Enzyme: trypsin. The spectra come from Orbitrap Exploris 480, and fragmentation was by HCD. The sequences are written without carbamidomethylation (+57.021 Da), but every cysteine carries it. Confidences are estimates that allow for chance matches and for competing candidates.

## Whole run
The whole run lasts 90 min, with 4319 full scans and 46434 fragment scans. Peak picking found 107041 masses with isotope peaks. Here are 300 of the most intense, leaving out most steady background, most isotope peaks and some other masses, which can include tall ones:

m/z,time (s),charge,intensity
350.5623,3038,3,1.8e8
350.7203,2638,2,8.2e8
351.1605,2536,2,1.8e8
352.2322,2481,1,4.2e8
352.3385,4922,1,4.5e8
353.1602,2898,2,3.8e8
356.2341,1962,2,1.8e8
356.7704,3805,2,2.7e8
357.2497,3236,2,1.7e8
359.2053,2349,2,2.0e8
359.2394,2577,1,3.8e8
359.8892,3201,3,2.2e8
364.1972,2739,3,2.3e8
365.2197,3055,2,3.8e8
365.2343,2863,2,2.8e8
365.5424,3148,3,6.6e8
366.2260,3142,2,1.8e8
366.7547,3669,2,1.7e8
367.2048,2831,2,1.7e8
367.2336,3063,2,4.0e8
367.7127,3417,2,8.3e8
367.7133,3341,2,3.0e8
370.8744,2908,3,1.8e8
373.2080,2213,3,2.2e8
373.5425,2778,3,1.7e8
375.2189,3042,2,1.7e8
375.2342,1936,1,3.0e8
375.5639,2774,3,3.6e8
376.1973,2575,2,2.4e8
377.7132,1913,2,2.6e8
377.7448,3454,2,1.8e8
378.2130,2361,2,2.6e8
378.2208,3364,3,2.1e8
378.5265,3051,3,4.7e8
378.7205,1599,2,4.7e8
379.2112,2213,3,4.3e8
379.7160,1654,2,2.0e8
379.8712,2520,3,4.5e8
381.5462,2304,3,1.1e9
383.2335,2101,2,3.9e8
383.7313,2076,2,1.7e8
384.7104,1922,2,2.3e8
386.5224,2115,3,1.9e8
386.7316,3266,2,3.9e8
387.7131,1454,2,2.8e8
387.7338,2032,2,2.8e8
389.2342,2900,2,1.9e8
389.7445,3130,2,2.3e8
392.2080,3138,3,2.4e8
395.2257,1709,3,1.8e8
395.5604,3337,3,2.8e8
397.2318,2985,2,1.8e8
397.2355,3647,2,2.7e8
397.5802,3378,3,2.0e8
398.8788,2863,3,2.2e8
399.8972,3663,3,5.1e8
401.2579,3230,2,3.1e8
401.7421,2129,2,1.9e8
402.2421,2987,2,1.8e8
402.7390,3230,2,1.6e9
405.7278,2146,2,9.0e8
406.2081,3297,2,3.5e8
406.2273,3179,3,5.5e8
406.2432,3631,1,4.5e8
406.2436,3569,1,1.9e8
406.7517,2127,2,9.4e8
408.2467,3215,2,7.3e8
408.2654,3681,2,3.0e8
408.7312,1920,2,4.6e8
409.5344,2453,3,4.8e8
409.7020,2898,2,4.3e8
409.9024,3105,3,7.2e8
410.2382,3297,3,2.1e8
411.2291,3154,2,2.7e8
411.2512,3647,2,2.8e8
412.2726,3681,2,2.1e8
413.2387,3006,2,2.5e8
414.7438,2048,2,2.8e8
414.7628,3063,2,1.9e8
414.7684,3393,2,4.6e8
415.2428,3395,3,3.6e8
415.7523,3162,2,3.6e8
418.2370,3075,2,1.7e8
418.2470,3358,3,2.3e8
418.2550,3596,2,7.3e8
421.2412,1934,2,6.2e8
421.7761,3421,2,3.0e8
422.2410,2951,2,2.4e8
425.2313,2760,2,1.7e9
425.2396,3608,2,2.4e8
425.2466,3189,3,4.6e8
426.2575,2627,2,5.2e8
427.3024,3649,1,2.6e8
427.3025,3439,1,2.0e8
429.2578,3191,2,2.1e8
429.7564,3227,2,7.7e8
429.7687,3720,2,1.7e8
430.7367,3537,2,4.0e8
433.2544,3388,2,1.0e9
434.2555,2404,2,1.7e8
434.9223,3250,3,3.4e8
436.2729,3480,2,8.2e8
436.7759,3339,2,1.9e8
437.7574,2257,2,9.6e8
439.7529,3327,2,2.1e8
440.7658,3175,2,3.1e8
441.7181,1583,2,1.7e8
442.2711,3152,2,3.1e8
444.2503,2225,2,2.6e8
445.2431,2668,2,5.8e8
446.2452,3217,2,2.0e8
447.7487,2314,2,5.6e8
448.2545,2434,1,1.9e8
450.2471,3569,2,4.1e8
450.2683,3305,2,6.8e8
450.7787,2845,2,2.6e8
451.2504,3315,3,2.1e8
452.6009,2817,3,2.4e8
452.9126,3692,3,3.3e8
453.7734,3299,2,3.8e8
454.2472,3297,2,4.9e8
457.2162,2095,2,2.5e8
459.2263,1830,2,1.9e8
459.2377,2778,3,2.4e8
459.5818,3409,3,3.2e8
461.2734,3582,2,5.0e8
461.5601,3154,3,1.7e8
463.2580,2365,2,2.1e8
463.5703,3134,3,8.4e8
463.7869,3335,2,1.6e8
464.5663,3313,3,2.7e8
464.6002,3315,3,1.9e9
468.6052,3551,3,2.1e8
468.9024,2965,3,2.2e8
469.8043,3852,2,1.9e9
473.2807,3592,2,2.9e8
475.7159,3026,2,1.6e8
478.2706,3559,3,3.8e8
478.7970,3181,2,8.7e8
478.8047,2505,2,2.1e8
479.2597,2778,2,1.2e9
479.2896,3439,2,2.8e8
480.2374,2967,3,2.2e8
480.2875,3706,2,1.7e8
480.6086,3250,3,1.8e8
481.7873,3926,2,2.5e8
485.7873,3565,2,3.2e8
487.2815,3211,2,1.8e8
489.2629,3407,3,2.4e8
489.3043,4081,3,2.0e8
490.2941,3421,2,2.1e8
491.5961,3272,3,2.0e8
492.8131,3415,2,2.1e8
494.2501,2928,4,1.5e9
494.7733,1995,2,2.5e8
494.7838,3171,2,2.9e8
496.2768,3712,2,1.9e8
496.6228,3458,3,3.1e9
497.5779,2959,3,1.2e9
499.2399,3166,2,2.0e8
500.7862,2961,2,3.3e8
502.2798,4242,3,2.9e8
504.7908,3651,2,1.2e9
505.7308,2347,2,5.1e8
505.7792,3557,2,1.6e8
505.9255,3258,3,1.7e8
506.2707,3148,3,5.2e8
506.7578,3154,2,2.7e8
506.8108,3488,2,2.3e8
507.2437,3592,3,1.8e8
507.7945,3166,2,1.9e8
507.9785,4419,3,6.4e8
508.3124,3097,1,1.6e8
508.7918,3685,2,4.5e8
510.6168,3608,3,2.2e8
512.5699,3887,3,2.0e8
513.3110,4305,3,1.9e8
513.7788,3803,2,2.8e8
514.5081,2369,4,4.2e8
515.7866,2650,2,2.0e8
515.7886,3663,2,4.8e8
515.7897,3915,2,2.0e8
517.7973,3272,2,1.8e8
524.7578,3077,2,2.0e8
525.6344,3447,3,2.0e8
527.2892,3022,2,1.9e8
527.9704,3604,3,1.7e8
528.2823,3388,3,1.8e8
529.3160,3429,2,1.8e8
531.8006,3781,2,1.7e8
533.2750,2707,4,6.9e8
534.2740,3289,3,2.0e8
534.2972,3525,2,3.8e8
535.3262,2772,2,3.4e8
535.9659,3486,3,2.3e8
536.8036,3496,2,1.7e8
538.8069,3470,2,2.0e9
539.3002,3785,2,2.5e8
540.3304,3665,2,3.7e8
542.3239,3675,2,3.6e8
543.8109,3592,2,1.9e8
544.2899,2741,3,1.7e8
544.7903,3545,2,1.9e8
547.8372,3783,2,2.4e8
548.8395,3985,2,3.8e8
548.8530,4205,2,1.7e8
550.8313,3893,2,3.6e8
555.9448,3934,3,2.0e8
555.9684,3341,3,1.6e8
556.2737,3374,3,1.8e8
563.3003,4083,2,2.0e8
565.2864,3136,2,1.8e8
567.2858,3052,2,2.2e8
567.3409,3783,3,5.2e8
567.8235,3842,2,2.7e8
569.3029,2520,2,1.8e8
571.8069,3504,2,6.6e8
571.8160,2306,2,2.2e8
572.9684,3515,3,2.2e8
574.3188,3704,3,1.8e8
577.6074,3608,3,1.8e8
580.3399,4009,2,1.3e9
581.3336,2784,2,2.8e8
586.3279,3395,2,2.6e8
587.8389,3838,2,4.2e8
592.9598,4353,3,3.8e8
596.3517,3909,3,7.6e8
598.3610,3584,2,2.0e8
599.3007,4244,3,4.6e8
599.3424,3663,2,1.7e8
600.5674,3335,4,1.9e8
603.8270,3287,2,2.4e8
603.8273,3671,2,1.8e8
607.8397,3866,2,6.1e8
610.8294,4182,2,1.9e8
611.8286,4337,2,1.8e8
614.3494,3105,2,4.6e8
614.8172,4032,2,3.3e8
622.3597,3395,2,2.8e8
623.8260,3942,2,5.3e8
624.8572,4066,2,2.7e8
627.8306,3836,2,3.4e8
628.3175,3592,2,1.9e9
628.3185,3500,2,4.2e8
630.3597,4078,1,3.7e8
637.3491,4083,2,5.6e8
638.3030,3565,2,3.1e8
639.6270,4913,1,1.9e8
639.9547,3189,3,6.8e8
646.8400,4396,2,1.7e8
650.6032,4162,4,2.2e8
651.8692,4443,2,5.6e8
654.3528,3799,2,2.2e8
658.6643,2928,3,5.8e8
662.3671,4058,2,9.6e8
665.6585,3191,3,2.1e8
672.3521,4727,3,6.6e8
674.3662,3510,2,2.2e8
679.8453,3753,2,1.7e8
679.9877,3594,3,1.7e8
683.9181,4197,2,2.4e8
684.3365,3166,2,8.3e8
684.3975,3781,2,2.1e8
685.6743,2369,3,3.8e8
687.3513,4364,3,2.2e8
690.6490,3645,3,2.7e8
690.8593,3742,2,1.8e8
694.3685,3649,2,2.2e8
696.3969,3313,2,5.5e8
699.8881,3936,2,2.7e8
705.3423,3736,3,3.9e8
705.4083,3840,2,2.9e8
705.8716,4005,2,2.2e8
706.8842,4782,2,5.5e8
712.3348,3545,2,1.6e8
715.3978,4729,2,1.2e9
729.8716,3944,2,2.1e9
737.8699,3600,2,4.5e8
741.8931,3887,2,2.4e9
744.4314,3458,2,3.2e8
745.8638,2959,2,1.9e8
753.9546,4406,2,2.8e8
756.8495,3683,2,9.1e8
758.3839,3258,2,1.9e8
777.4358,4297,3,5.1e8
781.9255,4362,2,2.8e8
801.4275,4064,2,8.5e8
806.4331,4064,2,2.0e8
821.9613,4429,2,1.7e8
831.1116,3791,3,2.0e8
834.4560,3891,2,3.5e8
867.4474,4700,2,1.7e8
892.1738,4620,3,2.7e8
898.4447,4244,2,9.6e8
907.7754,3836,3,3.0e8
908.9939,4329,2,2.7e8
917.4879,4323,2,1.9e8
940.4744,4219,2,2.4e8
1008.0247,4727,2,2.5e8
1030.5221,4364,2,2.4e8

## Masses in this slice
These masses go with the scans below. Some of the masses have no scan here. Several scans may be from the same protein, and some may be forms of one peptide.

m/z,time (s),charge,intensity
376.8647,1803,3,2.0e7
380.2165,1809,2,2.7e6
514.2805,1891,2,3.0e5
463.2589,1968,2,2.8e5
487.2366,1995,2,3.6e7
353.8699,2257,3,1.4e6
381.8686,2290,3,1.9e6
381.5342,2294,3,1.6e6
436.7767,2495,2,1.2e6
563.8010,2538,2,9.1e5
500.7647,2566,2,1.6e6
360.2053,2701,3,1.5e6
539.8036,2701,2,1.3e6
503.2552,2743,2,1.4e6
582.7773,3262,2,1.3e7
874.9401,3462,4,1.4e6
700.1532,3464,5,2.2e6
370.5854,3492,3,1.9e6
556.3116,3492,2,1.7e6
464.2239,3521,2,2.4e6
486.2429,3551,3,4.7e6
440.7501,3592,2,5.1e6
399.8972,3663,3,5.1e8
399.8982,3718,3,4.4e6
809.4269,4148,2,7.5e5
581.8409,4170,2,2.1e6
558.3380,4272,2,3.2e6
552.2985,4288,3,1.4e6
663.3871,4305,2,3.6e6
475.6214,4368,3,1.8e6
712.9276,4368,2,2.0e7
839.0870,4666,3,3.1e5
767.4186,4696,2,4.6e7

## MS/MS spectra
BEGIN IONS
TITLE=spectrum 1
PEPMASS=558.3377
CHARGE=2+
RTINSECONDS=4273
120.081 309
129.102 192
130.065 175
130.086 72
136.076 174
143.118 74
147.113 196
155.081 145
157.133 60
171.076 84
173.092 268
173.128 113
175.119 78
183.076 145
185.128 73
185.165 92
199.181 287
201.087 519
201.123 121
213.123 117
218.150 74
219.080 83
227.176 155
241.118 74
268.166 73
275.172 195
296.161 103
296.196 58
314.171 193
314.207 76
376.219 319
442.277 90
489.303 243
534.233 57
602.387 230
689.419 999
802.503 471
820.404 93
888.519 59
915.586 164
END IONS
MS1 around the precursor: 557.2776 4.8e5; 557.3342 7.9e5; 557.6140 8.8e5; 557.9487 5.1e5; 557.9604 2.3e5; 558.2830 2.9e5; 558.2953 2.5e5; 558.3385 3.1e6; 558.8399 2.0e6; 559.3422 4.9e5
Candidates:
* EALLSLLTGAK (confidence 99%)
Marked peaks: {"y7": 689.419, "b2": 201.087, "y8": 802.503, "y4": 376.219, "int. LL-CO": 199.181, "a2": 173.092, "y5": 489.303, "y6": 602.387, "y1": 147.113, "y3": 275.172, "b3": 314.171, "y1-H2O": 129.102, "y9": 915.586, "int. LL": 227.176, "b2-H2O": 183.076, "y2-NH3": 201.123, "b3-H2O": 296.161, "int. LLS": 314.207, "y2": 218.150, "int. AL": 185.128, "y1-NH3": 130.086, "int. AL-CO": 157.133, "int. LLS-H2O": 296.196}

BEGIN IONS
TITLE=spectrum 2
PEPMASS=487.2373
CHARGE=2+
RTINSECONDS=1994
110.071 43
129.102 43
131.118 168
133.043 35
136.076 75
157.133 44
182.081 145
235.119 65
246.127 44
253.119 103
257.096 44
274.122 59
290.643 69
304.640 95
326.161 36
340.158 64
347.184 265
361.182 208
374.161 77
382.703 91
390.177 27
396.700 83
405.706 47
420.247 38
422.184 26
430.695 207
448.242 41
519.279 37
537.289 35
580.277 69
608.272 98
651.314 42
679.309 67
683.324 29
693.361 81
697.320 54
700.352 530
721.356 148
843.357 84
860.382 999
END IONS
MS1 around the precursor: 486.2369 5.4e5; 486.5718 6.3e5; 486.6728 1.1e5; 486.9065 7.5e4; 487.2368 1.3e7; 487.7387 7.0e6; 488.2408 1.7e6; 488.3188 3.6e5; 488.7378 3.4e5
Candidates:
* ICGRPHAY (confidence 65%)
* LCGRPHAY (confidence 35%)
Marked peaks, taking the likeliest candidate: {"y7": 860.382, "y6": 700.352, "b6^2": 361.182, "y7^2": 430.695, "b6": 721.356, "y1": 182.081, "y2": 253.119, "y7-NH3": 843.357, "b7^2": 396.700, "a6": 693.361, "int. CGR": 374.161, "Y immonium": 136.076, "b4-H2O^2": 235.119, "b2": 274.122, "a2": 246.127, "H immonium": 110.071, "int. GRPH": 448.242, "C(cam) immonium": 133.043, "y6-NH3": 683.324, "y3": 390.177, "y7-NH3^2": 422.184}

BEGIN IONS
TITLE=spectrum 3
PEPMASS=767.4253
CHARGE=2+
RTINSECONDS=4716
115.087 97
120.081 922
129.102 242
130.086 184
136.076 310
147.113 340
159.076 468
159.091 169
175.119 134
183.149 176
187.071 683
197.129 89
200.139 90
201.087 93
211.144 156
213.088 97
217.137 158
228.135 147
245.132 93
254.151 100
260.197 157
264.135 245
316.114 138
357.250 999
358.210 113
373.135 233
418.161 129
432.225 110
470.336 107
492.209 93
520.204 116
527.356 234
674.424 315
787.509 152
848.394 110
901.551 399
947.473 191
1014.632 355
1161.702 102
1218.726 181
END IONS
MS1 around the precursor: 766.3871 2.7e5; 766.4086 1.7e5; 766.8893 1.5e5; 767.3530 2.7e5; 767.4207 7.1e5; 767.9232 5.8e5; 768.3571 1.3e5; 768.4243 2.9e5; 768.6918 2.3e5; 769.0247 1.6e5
Candidates:
* DAEGFINLFGLPLK (confidence 90%)
Protein: Argininosuccinate synthase (argG, A0A857DFM7)
Marked peaks: {"y3": 357.250, "F immonium": 120.081, "b2": 187.071, "a2": 159.076, "y8": 901.551, "y9": 1014.632, "y1": 147.113, "y6": 674.424, "y1-H2O": 129.102, "y5": 527.356, "b4": 373.135, "y1-NH3": 130.086, "y11": 1218.726, "int. LP-CO": 183.149, "y2": 260.197, "int. LP": 211.144, "y7": 787.509, "int. IN": 228.135, "b3": 316.114, "b5": 520.204, "int. GFIN": 432.225, "y4": 470.336, "y10": 1161.702, "a5": 492.209, "int. AE": 201.087, "int. IN-CO": 200.139}

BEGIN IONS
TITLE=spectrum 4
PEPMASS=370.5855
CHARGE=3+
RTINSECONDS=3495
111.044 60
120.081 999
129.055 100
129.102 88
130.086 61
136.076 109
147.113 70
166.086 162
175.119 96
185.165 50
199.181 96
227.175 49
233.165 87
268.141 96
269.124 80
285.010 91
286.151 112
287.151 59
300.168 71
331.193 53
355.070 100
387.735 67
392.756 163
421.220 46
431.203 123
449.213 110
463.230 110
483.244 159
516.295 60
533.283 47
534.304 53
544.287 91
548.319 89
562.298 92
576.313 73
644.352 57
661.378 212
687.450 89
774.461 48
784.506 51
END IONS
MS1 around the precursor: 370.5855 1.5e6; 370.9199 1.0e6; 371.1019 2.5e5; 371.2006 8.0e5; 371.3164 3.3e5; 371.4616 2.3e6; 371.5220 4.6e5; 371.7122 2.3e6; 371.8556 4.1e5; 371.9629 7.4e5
Candidates:
* LLVPGTLLKR (confidence 90%)
Marked peaks: {"y7^2": 392.756, "y1": 175.119, "a2": 199.181, "y6": 687.450, "y7": 784.506, "b2": 227.175}

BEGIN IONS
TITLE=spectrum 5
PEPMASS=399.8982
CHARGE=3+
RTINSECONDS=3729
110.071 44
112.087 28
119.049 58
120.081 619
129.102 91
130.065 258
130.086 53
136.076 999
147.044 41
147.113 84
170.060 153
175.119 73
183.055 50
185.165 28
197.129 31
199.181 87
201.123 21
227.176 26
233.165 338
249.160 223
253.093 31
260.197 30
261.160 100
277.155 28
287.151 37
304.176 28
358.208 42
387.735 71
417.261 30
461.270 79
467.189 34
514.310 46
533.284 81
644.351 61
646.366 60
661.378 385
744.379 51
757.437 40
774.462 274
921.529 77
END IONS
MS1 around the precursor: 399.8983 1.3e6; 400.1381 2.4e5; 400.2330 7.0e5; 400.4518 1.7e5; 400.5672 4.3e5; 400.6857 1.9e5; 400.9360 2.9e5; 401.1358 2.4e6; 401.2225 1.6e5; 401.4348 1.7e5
Candidates:
* LYFKRVPM[Oxidation]K (confidence 55%)
Marked peaks: {"Y immonium": 136.076, "F immonium": 120.081, "y6": 774.462, "a2": 249.160, "y1-H2O": 129.102, "y1": 147.113, "y7^2": 461.270, "y7": 921.529, "y6^2": 387.735, "y5": 646.366, "y1-NH3": 130.086, "y6-NH3": 757.437, "int. VP": 197.129, "b2": 277.155, "R-NH3 immonium": 112.087}

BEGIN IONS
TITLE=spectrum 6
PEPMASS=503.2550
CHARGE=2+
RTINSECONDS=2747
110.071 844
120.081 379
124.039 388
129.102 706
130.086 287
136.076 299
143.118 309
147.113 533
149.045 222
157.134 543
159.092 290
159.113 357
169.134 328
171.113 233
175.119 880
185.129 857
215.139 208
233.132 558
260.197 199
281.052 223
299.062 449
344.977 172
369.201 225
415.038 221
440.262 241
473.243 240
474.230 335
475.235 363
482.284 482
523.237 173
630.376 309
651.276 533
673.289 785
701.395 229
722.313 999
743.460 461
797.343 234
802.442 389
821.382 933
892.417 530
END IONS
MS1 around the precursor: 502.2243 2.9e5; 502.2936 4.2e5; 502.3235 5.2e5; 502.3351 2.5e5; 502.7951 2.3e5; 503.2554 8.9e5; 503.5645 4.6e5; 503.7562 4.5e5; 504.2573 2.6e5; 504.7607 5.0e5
Candidates:
* IAVASEMER (confidence 99%)
Marked peaks: {"y6": 722.313, "y7": 821.382, "y1": 175.119, "b2": 185.129, "a2": 157.134, "y5": 651.276, "y8": 892.417}

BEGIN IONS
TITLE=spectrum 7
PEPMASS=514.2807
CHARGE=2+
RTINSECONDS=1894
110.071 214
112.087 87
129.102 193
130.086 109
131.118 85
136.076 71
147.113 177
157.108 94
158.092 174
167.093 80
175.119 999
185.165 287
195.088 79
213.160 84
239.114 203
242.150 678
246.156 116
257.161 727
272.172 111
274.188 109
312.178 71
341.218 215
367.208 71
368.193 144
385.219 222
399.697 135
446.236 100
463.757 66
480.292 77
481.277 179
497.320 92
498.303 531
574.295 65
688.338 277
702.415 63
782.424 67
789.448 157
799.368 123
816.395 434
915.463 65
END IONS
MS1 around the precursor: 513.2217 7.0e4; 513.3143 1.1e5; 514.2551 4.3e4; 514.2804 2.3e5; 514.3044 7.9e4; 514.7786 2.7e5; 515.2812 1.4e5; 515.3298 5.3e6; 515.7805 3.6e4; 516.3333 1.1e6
Candidates:
* THSLTQNVK (confidence 85%)
Marked peaks: {"H immonium": 110.071, "b2": 239.114, "y1-H2O": 129.102, "y1": 147.113, "y7": 789.448, "y1-NH3": 130.086, "y8^2": 463.757, "y6": 702.415}

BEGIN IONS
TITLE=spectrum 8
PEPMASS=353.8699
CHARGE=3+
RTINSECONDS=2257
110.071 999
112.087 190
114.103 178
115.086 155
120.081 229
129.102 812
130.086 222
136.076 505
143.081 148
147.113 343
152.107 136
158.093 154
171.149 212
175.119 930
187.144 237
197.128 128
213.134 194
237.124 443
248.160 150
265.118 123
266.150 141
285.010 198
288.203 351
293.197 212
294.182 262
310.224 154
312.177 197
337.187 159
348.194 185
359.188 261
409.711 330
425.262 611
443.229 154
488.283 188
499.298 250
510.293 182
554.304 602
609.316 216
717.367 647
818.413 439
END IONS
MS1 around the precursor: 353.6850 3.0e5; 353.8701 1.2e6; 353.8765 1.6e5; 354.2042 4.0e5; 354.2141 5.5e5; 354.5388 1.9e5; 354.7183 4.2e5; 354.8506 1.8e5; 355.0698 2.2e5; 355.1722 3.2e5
Candidates:
* KLTYEHLR (confidence 99%)
Marked peaks: {"H immonium": 110.071, "y1": 175.119, "y5": 717.367, "y3": 425.262, "y4": 554.304, "Y immonium": 136.076, "int. TY-CO": 237.124, "y6": 818.413, "y2": 288.203, "y6^2": 409.711, "y5^2": 359.188, "y3^2": 213.134, "R-NH3 immonium": 112.087, "b4-H2O": 488.283, "prec-NH3^3": 348.194, "y1-NH3": 158.093, "int. TY": 265.118}

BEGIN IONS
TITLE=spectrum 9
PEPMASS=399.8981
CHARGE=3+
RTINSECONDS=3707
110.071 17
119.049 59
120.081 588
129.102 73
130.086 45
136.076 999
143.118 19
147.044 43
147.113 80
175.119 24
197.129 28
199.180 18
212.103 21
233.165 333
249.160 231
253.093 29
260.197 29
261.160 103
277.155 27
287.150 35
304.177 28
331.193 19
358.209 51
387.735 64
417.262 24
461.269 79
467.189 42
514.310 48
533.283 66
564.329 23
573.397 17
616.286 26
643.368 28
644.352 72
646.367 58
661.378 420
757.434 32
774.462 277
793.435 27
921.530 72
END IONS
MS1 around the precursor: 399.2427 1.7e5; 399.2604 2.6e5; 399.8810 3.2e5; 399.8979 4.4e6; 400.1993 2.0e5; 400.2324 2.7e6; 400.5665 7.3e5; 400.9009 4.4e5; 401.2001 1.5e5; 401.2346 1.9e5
Candidates:
* LYFKRVPM[Oxidation]K (confidence 55%)
Marked peaks: {"Y immonium": 136.076, "F immonium": 120.081, "y6": 774.462, "a2": 249.160, "y1": 147.113, "y7^2": 461.269, "y1-H2O": 129.102, "y7": 921.530, "y6^2": 387.735, "y5": 646.367, "y1-NH3": 130.086, "y6-NH3": 757.434, "int. VP": 197.129, "b2": 277.155}

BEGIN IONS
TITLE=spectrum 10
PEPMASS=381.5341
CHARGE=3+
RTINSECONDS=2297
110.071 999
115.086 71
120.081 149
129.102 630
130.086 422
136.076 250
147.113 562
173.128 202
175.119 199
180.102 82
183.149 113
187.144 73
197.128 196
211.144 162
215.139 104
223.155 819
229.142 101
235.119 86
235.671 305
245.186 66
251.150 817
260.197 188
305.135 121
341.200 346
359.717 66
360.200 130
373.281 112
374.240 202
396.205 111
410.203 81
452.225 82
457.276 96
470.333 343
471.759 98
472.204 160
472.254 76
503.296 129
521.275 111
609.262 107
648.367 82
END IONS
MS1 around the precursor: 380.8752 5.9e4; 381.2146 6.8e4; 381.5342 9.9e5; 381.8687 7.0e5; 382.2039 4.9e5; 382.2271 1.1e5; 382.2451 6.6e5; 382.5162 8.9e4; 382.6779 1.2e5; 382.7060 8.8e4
Candidates:
* M[Oxidation]GTTEHPLLK (confidence 90%)
Marked peaks: {"H immonium": 110.071, "y1-H2O": 129.102, "y1": 147.113, "y1-NH3": 130.086, "y4": 470.333, "y4^2": 235.671, "y2": 260.197, "b5-CH4SO": 472.204, "prec-CH4SO^3": 360.200, "y3": 373.281, "b6-CH4SO": 609.262, "y3^2": 187.144, "y6-H2O^2": 359.717}

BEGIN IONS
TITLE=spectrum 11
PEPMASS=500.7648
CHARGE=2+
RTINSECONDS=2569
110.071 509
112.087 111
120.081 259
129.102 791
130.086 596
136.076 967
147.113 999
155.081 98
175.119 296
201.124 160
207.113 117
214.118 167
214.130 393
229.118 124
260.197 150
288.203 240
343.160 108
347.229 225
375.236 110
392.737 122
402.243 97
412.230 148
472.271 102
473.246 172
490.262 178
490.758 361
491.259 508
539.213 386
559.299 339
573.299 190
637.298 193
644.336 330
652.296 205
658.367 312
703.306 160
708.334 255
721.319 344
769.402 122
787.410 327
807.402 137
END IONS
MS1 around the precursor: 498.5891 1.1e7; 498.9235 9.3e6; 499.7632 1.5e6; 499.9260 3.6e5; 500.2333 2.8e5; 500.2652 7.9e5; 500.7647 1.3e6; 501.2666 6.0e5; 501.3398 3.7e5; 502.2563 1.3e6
Candidates:
* GGVEVFGHAK (confidence 99%)
Marked peaks: {"y1": 147.113, "y1-H2O": 129.102, "y1-NH3": 130.086, "H immonium": 110.071, "y5": 559.299, "y7": 787.410, "y6": 658.367, "F immonium": 120.081, "b3": 214.118, "y2-NH3": 201.124, "y4": 412.230, "y7-H2O": 769.402, "b4": 343.160}

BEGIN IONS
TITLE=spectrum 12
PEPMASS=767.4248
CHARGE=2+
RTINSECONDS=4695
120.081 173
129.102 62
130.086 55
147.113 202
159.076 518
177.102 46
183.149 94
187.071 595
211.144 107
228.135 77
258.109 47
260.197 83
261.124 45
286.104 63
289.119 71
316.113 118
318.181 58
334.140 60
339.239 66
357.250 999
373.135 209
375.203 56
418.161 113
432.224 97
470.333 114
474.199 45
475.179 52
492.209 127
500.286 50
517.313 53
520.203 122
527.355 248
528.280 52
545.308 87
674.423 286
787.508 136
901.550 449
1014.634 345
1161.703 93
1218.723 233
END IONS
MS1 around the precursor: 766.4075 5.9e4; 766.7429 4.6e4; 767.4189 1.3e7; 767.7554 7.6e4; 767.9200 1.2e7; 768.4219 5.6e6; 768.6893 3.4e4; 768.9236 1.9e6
The same precursor as scan 3 and at about the same time. Recurring here: scan 3's y4, y5, y6, y7, y8, y9, y10 and y11.
Candidates:
* DAEGFINLFGLPLK (confidence 90%)
Protein: Argininosuccinate synthase (argG, A0A857DFM7)
Marked peaks: {"y3": 357.250, "b2": 187.071, "a2": 159.076, "y8": 901.550, "y9": 1014.634, "y6": 674.423, "y5": 527.355, "y11": 1218.723, "b4": 373.135, "y1": 147.113, "F immonium": 120.081, "y7": 787.508, "a5": 492.209, "b5": 520.203, "b3": 316.113, "y4": 470.333, "int. LP": 211.144, "int. GFIN": 432.224, "int. LP-CO": 183.149, "y10": 1161.703, "y2": 260.197, "int. IN": 228.135, "y3-H2O": 339.239, "y1-H2O": 129.102, "int. EGF": 334.140, "int. GFI": 318.181, "int. FIN": 375.203, "y1-NH3": 130.086, "int. AEG": 258.109}

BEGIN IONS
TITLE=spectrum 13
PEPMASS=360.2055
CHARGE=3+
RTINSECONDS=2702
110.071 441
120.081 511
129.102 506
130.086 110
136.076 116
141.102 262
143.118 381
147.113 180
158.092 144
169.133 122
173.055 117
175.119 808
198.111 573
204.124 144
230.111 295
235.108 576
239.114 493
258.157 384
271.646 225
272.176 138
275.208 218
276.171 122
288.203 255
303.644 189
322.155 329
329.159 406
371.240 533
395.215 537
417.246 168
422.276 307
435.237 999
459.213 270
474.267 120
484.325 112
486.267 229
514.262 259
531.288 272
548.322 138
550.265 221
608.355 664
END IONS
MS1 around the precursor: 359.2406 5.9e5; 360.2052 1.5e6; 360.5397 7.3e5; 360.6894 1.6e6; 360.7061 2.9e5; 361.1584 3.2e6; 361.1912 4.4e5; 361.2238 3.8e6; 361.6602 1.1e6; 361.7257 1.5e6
Candidates:
* THPVLNELR (confidence 99%)
Marked peaks: {"b4": 435.237, "y1": 175.119, "b2": 239.114, "H immonium": 110.071, "y4": 531.288, "y4-NH3": 514.262, "y2": 288.203, "y3": 417.246, "y1-NH3": 158.092, "b5": 548.322}

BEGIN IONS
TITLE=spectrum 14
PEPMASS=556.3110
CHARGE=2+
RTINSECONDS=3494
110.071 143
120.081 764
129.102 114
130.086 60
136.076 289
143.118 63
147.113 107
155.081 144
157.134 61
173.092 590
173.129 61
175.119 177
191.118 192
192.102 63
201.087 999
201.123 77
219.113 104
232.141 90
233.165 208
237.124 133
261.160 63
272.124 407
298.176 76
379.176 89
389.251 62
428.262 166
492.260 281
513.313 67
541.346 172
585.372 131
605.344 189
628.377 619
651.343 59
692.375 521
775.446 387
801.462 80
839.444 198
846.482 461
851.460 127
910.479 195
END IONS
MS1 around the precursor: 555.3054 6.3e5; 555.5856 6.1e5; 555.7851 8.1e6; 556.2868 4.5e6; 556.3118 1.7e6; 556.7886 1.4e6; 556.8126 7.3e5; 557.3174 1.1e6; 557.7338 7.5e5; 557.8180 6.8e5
Candidates:
* FLGQAYLTAK (confidence 90%)
Marked peaks: {"F immonium": 120.081, "Y immonium": 136.076, "a2": 233.165, "y8": 851.460, "y1-H2O": 129.102, "y1": 147.113, "y2-NH3": 201.123, "y5^2": 298.176, "b2": 261.160, "y1-NH3": 130.086}
Another precursor seems to contribute: AEAFSLIM[Oxidation]GR, 2+, precursor 555.78. Ions: y1 175.119, b2 201.087, y2 232.141, b3 272.124, y3 379.176, y4 492.260, y5 605.344, y6 692.375, y7 839.444, y8 910.479

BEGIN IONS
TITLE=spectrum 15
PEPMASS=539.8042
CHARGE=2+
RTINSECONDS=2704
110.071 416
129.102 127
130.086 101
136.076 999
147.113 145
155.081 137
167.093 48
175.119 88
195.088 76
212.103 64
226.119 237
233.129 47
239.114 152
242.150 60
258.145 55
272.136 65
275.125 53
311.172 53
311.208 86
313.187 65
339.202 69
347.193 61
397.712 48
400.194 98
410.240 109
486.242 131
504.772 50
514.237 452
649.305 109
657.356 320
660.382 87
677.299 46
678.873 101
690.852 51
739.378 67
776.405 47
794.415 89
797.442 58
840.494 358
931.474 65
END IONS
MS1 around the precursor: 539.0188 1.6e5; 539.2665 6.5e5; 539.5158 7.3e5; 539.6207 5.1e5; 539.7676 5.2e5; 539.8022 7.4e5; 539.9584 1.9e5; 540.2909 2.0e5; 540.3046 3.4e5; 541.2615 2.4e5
Candidates:
* THPVLNELR (confidence 80%)
Marked peaks: {"H immonium": 110.071, "y7": 840.494, "b2": 239.114, "y1": 175.119}

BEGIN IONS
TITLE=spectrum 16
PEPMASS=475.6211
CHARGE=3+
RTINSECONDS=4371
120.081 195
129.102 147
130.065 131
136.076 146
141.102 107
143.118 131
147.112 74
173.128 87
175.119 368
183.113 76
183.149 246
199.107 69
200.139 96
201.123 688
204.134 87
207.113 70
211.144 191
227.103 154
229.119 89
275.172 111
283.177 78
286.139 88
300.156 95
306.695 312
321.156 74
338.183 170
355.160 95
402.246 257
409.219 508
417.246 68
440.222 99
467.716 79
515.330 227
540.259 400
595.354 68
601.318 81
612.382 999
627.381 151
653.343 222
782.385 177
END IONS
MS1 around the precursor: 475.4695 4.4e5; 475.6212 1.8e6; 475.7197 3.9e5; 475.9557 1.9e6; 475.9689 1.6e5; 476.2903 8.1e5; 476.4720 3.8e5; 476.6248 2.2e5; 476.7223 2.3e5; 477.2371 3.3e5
Candidates:
* VTTLGELVPLLNR (confidence 99%)
Marked peaks: {"y5": 612.382, "b2": 201.123, "y1": 175.119, "y5^2": 306.695, "y3": 402.246, "int. PL-CO": 183.149, "y4": 515.330, "int. PL": 211.144, "int. LGE": 300.156, "a2": 173.128, "b6": 601.318, "b2-H2O": 183.113, "y5-NH3": 595.354}

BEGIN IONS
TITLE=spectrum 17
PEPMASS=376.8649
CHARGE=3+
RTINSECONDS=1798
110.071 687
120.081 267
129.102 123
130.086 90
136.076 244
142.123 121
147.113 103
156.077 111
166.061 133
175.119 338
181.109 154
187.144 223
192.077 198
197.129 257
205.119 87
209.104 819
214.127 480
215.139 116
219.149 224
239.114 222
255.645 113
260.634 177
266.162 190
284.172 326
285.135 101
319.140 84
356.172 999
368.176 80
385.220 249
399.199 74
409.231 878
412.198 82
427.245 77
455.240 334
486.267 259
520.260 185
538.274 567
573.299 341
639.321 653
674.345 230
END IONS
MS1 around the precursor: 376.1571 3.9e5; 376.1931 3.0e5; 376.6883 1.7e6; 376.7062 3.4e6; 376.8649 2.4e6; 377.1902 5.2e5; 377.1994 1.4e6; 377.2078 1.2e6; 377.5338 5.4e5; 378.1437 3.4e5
Candidates:
* FHGITPTEAR (confidence 65%)
Marked peaks: {"H immonium": 110.071, "b5-H2O": 538.274, "y5": 573.299, "y1": 175.119, "b4": 455.240, "F immonium": 120.081, "y6": 674.345, "b2": 285.135, "a4": 427.245}

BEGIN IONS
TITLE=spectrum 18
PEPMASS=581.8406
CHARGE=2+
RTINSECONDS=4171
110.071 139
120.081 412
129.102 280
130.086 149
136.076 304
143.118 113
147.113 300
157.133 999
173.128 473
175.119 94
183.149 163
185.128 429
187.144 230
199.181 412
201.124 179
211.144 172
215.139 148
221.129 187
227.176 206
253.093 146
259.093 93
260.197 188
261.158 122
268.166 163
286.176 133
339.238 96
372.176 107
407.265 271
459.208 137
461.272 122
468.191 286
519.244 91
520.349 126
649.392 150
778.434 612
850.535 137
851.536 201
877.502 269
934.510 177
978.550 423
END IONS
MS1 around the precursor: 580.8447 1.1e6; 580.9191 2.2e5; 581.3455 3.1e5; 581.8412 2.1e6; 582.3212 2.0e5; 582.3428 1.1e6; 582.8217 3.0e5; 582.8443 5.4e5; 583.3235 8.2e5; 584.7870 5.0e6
Candidates:
* ALTVEEIFLK (confidence 99%)
Marked peaks: {"a2": 157.133, "y6": 778.434, "int. TV-CO": 173.128, "b2": 185.128, "y8": 978.550, "F immonium": 120.081, "y1": 147.113, "y1-H2O": 129.102, "y3": 407.265, "y7": 877.502, "int. LT-CO": 187.144, "y2": 260.197, "int. TV": 201.124, "b3-H2O": 268.166, "y5": 649.392, "y1-NH3": 130.086, "int. LT": 215.139, "int. TVEE": 459.208, "b3": 286.176, "y4": 520.349, "int. IF": 261.158, "int. EEI": 372.176, "int. EE": 259.093, "int. EEIF": 519.244}

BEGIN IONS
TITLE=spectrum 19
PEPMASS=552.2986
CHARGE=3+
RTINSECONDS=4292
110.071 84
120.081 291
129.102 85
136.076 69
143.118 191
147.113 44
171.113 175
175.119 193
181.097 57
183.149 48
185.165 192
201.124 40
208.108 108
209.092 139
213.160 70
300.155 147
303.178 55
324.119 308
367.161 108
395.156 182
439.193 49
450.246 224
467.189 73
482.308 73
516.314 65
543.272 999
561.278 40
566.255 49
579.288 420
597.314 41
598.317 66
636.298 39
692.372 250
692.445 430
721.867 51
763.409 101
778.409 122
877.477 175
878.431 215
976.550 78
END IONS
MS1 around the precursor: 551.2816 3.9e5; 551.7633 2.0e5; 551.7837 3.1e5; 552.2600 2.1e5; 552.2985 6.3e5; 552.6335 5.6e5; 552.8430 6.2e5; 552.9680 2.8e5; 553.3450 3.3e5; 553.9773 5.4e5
Candidates:
* VLVDDHVVFDLLDR (confidence 90%)
Marked peaks: {"F immonium": 120.081, "y1": 175.119, "a2": 185.165, "b8": 877.477, "b7": 778.409, "H immonium": 110.071, "y8": 976.550, "int. VDDH": 467.189, "b2": 213.160, "y4": 516.314, "y12^2": 721.867}

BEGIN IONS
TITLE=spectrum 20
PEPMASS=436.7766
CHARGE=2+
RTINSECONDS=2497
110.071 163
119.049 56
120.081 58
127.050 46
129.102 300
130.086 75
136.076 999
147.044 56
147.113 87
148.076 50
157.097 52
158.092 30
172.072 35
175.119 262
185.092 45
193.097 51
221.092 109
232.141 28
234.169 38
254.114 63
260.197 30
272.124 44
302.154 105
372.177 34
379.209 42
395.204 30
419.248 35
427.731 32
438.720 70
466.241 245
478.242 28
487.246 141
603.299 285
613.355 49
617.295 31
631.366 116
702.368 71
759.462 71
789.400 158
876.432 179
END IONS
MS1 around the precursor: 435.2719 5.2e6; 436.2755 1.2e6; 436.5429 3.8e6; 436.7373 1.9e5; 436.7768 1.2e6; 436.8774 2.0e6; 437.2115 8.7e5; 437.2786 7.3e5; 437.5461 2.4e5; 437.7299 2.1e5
Candidates:
* LKEELIK (confidence 35%)
* LKLEELK (confidence 30%)
Protein: GTP diphosphokinase (GQ588_08920, A0A857DK40), if the peptide is right
Marked peaks, taking the likeliest candidate: {"y1-H2O": 129.102, "y5": 631.366, "y1": 147.113, "y1-NH3": 130.086, "y6": 759.462, "b5": 613.355, "y2": 260.197}

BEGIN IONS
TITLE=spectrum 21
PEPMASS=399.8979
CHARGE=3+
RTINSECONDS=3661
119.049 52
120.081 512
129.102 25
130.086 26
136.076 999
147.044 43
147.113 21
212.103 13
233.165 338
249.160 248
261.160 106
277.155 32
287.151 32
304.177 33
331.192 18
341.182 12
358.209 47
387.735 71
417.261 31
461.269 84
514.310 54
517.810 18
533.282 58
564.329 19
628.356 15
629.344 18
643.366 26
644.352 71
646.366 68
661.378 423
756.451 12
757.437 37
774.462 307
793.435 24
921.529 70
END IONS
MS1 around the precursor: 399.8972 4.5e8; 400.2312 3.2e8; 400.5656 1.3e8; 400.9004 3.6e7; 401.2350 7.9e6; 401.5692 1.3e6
Candidates:
* LYFKRVPM[Oxidation]K (confidence 65%)
Marked peaks: {"Y immonium": 136.076, "F immonium": 120.081, "y6": 774.462, "a2": 249.160, "y7^2": 461.269, "y6^2": 387.735, "y7": 921.529, "y5": 646.366, "y6-NH3": 757.437, "b2": 277.155, "y1-NH3": 130.086, "y1-H2O": 129.102, "y1": 147.113, "y5-NH3": 629.344}

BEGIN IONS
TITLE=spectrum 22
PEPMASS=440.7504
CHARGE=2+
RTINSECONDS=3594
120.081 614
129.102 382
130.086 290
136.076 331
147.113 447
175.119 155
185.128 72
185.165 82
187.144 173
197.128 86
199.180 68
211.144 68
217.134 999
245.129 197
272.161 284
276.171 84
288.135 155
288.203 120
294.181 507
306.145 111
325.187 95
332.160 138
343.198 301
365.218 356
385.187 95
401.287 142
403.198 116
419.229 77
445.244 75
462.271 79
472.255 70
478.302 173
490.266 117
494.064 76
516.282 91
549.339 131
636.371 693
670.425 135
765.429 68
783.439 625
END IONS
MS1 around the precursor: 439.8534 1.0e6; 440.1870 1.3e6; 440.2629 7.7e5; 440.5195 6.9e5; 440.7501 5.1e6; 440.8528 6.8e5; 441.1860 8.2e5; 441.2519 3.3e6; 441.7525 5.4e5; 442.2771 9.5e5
Candidates:
* PFSALAFK (confidence 99%)
Marked peaks: {"a2": 217.134, "y6": 636.371, "y7": 783.439, "F immonium": 120.081, "y2": 294.181, "y1": 147.113, "y1-H2O": 129.102, "y3": 365.218, "int. SALA": 343.198, "y1-NH3": 130.086, "int. SAL": 272.161, "b2": 245.129, "y4": 478.302, "int. FSA-H2O": 288.135, "b3": 332.160, "y5": 549.339, "b4": 403.198, "int. FSA": 306.145, "b4-H2O": 385.187, "b5": 516.282, "y2-H2O": 276.171, "int. FSAL": 419.229, "int. AL": 185.128, "y7-H2O": 765.429}

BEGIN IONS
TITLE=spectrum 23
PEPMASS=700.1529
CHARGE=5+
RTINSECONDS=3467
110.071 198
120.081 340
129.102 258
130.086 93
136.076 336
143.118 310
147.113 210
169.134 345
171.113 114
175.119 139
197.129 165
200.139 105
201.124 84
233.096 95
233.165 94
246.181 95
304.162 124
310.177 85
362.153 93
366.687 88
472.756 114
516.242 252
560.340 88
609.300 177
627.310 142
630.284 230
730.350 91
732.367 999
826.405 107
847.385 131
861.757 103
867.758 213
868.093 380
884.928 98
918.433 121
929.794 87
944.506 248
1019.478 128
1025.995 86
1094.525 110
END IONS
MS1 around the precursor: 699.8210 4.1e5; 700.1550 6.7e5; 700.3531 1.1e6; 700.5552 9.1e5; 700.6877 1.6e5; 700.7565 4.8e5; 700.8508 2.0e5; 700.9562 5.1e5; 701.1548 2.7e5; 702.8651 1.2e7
Candidates:
* GLPVGGTGASVSNIVHTQGWVHCHTPATDASGVVK (confidence 90%)
Marked peaks: {"y24^3 M+1": 868.093, "a2": 143.118, "y1-H2O": 129.102, "y10": 944.506, "y24^3": 867.758, "y1": 147.113, "H immonium": 110.071, "b2": 171.113, "y10^2": 472.756, "y20^2": 1094.525, "y2": 246.181, "y1-NH3": 130.086, "y6": 560.340, "y26^3": 929.794, "y19^2": 1025.995}

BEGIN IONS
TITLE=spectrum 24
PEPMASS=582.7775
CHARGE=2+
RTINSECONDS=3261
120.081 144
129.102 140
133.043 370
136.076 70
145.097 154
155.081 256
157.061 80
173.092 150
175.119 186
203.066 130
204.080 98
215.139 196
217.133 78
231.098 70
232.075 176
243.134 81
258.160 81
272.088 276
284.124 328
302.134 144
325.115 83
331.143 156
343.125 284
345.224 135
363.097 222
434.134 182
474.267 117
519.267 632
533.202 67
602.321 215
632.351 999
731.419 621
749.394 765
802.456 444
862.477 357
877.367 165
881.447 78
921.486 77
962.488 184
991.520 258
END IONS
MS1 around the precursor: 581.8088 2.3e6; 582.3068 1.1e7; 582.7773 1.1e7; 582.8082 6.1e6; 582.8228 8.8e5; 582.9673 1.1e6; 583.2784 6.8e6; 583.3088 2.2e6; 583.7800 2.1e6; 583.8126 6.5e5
Candidates:
* SDCAVIGTWR (confidence 99%)
Marked peaks: {"y5": 632.351, "y4": 519.267, "y6": 731.419, "y7": 802.456, "C(cam) immonium": 133.043, "b3": 363.097, "y1": 175.119, "y8": 962.488, "b4": 434.134, "int. CAV": 331.143, "b2": 203.066, "b5": 533.202}

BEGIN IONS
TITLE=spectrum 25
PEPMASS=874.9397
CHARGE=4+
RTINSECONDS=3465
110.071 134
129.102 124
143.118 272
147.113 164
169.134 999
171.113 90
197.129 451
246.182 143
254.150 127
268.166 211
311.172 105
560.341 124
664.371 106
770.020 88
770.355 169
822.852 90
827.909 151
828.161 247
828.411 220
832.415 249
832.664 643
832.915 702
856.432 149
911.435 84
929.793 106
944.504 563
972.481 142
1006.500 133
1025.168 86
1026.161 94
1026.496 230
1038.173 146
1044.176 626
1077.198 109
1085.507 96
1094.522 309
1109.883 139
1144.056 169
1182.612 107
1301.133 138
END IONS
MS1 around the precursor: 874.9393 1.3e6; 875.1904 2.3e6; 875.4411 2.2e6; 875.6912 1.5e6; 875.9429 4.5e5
The same neutral mass as scan 23, at another charge and at about the same time. Shared peaks include scan 23's b2, y1, y2, y6, y10, y20^2 and y26^3.
Candidates:
* GLPVGGTGASVSNIVHTQGWVHCHTPATDASGVVK (confidence 90%)
Marked peaks: {"int. PV-CO": 169.134, "y33^4 M+2": 832.915, "y33^4 M+1": 832.664, "y31^3": 1044.176, "y10": 944.504, "int. PV": 197.129, "y20^2": 1094.522, "a2": 143.118, "y33^4": 832.415, "b3": 268.166, "y21^2": 1144.056, "y1": 147.113, "y2": 246.182, "y28^3": 972.481, "y24^2": 1301.133, "H immonium": 110.071, "int. PVG": 254.150, "y6": 560.341, "y1-H2O": 129.102, "y32^3": 1077.198, "y12": 1182.612, "y26^3": 929.793, "int. PVGG": 311.172, "y20-H2O^2": 1085.507, "b2": 171.113, "y30^3": 1025.168, "y17^2": 911.435}

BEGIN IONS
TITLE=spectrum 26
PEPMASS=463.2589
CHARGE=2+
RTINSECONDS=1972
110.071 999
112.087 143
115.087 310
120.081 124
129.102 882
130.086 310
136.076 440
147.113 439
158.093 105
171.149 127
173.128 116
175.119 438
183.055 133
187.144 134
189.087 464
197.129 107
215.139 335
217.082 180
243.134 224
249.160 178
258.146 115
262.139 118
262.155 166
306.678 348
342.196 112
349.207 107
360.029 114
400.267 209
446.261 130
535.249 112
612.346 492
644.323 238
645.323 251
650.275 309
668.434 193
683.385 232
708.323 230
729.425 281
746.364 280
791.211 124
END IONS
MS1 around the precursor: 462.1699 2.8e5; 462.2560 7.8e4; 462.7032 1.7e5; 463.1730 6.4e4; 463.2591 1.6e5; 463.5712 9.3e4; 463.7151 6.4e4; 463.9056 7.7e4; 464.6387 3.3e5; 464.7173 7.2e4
Candidates:
* ELAPDKPR (confidence 98%)
Marked peaks: {"y5": 612.346, "y1": 175.119, "y5^2": 306.678, "a2": 215.139, "y6": 683.385, "b2": 243.134, "y3": 400.267, "R-NH3 immonium": 112.087, "y6^2": 342.196, "y1-NH3": 158.093}

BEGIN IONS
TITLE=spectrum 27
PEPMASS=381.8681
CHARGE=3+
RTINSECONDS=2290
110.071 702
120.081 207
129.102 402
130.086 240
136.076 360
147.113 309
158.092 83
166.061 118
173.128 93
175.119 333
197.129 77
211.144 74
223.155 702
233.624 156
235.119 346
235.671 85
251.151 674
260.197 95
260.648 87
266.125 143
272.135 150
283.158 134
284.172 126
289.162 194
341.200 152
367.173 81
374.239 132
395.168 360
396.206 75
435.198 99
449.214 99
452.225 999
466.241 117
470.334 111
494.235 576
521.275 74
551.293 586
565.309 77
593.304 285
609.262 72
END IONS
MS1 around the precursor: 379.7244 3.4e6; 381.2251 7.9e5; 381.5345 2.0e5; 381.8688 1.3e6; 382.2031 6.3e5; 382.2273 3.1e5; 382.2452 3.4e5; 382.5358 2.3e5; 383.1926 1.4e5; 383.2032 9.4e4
Candidates:
* AGHEVVVYNR (confidence 99%)
Marked peaks: {"y3": 452.225, "H immonium": 110.071, "y4": 551.293, "b5": 494.235, "Y immonium": 136.076, "b4": 395.168, "y1": 175.119, "b6": 593.304, "y2": 289.162, "y2-NH3": 272.135, "b3": 266.125, "a5": 466.241, "y3-NH3": 435.198, "y1-NH3": 158.092, "a4": 367.173, "a6": 565.309}

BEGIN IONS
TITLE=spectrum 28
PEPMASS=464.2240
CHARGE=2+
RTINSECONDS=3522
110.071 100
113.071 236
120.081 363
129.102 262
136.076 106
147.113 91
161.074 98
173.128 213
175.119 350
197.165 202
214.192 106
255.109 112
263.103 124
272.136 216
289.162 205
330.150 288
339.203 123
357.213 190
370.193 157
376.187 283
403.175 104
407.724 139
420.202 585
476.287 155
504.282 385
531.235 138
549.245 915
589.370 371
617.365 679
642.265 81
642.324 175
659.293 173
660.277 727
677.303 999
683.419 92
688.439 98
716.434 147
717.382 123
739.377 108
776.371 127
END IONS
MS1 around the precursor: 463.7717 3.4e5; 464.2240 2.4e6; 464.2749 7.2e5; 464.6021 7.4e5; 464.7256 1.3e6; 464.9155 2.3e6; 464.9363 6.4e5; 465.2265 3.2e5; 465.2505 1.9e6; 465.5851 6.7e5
Candidates:
* GMPGFSFGK (confidence 90%)
Marked peaks: {"F immonium": 120.081, "y1-H2O": 129.102, "y6": 642.324, "y7^2": 370.193, "y7": 739.377, "a2": 161.074, "y1": 147.113}
Another precursor seems to contribute: KLDFLVQEMNR, 3+, precursor 464.92. Ions: y1 175.119, y2 289.162, b3 357.213, y3 420.202, b4 504.282, y4 549.245, b5 617.365, y5 677.303, b6 716.434, y6 776.371

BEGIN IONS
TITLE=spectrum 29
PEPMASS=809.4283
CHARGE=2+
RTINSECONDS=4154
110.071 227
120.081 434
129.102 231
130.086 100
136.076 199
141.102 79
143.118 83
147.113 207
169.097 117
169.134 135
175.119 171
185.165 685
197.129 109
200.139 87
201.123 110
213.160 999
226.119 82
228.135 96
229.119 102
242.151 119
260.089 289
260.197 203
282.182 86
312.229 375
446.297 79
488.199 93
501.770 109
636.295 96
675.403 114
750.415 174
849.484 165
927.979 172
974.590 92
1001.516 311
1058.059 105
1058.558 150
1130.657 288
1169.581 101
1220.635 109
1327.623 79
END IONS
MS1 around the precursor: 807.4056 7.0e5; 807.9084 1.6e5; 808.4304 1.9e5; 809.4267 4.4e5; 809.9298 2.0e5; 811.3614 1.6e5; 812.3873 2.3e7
Candidates:
* SGDLDPAIVSFIQQK (confidence 90%)
Marked peaks: {"F immonium": 120.081, "b3": 260.089, "y10": 1130.657, "y1-H2O": 129.102, "y1": 147.113, "y6": 750.415, "y7": 849.484, "y1-NH3": 130.086, "b5": 488.199, "int. PAI": 282.182}
Another precursor seems to contribute: VLVIFGGQSGEHEVSVISAASVIK, 3+, precursor 809.45. Ions: b2 213.160, y2 260.197, b3 312.229, y4 446.297, y7 675.403, y10 974.590

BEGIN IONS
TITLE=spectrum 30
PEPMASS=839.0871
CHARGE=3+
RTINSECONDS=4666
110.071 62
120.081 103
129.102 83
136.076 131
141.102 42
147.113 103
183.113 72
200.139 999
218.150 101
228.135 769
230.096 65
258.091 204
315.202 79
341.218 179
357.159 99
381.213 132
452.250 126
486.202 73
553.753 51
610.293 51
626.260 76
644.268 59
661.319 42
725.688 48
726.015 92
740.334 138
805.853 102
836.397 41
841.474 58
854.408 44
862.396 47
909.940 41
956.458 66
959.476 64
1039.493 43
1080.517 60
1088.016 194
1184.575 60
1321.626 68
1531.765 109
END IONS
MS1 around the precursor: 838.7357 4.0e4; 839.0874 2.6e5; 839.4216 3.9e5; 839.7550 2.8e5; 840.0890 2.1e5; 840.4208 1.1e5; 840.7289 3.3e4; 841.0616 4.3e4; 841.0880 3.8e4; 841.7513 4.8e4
Candidates:
* NIIPCVEGTPIHDIMEMIAYAK (confidence 99%)
Marked peaks: {"a2": 200.139, "b2": 228.135, "int. PC": 258.091, "y19^2": 1088.016, "b3": 341.218, "y3": 381.213, "Y immonium": 136.076, "y4": 452.250, "y13": 1531.765, "y1": 147.113, "y2": 218.150, "int. PCV": 357.159, "y1-H2O": 129.102, "int. PCVE": 486.202, "y11": 1321.626, "y8": 956.458, "int. PC-CO": 230.096, "y17^2": 959.476, "H immonium": 110.071, "y10": 1184.575, "int. PCVEGT": 644.268, "y18^2": 1039.493, "y11^2": 661.319, "y16^2": 909.940}

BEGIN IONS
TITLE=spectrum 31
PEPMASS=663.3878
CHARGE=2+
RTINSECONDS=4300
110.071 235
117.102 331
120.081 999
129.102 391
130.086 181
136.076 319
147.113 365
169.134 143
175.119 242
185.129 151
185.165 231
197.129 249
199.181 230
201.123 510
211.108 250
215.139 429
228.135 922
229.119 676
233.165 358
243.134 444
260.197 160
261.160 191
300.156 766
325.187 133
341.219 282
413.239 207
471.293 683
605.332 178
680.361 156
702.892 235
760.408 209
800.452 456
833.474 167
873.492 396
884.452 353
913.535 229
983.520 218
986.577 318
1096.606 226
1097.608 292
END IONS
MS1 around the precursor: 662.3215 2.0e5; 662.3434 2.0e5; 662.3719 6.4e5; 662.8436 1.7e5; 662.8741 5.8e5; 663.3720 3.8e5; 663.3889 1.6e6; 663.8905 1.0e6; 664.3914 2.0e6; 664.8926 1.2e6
Candidates:
* DLALISELPNIK (confidence 99%)
Marked peaks: {"b3": 300.156, "y4": 471.293, "b2": 229.119, "a2": 201.123, "y7": 800.452, "y1-H2O": 129.102, "y1": 147.113, "b2-H2O": 211.108, "y8": 913.535, "b4": 413.239, "y1-NH3": 130.086, "y2": 260.197, "int. LPN": 325.187}
Another precursor seems to contribute: VQLVGFGTFEVK, 2+, precursor 662.37. Ions: b2 228.135, b3 341.219, y6 680.361, y8 884.452, y9 983.520, y10 1096.606

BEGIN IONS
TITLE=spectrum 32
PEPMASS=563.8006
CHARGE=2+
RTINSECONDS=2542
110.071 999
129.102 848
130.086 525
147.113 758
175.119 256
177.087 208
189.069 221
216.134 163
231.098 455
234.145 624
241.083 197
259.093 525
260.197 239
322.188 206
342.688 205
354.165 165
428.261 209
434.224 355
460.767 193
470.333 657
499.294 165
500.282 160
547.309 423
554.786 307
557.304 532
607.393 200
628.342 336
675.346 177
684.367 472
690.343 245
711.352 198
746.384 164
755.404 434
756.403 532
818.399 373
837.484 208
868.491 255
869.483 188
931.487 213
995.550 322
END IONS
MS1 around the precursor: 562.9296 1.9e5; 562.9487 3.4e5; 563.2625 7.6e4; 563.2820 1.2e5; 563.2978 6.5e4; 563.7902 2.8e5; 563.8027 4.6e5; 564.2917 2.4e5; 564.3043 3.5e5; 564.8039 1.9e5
Relative to scan 10, this peptide measures about 15.99 Da lighter. Shared peaks include scan 10's y1, y2 and y4.
Candidates:
* MGTTEHPLLK (confidence 98%)
Marked peaks: {"H immonium": 110.071, "y1-H2O": 129.102, "y1": 147.113, "y4": 470.333, "y1-NH3": 130.086, "y9": 995.550, "y2": 260.197, "b2": 189.069, "y7": 837.484, "y5": 607.393, "y8-H2O^2": 460.767}
Another precursor seems to contribute: RSALEAQLQEEREK, 3+, precursor 562.96. Ions: b4 428.261, b5 557.304, b6 628.342, y5 690.343, b7 756.403, y6 818.399, b8 869.483, y7 931.487

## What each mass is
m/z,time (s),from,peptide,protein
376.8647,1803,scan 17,FHGITPTEAR (uncertain),-
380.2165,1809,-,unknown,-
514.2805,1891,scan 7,THSLTQNVK,-
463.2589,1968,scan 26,ELAPDKPR,-
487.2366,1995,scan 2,ICGRPHAY (I or L uncertain),-
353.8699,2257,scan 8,KLTYEHLR,-
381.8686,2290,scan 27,AGHEVVVYNR,-
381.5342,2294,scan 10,M[Oxidation]GTTEHPLLK,-
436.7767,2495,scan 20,LKEELIK (only a guess),"GTP diphosphokinase (A0A857DK40), if the peptide is right"
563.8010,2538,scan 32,MGTTEHPLLK,-
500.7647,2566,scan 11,GGVEVFGHAK,-
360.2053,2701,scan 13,THPVLNELR,-
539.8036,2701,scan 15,THPVLNELR (uncertain),-
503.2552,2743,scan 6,IAVASEMER,-
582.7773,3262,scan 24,SDCAVIGTWR,-
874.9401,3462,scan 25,GLPVGGTGASVSNIVHTQGWVHCHTPATDASGVVK,-
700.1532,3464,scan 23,GLPVGGTGASVSNIVHTQGWVHCHTPATDASGVVK,-
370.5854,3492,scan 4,LLVPGTLLKR,-
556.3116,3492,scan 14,FLGQAYLTAK,-
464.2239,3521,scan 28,GMPGFSFGK,-
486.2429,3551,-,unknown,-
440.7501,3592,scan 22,PFSALAFK,-
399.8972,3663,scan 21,LYFKRVPM[Oxidation]K (uncertain),-
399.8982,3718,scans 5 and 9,LYFKRVPM[Oxidation]K (uncertain),-
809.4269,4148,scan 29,SGDLDPAIVSFIQQK,-
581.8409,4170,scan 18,ALTVEEIFLK,-
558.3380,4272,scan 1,EALLSLLTGAK,-
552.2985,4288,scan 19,VLVDDHVVFDLLDR,-
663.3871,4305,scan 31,DLALISELPNIK,-
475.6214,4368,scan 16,VTTLGELVPLLNR,-
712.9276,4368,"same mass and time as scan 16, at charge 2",VTTLGELVPLLNR,-
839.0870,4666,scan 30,NIIPCVEGTPIHDIMEMIAYAK,-
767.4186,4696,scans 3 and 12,DAEGFINLFGLPLK,argG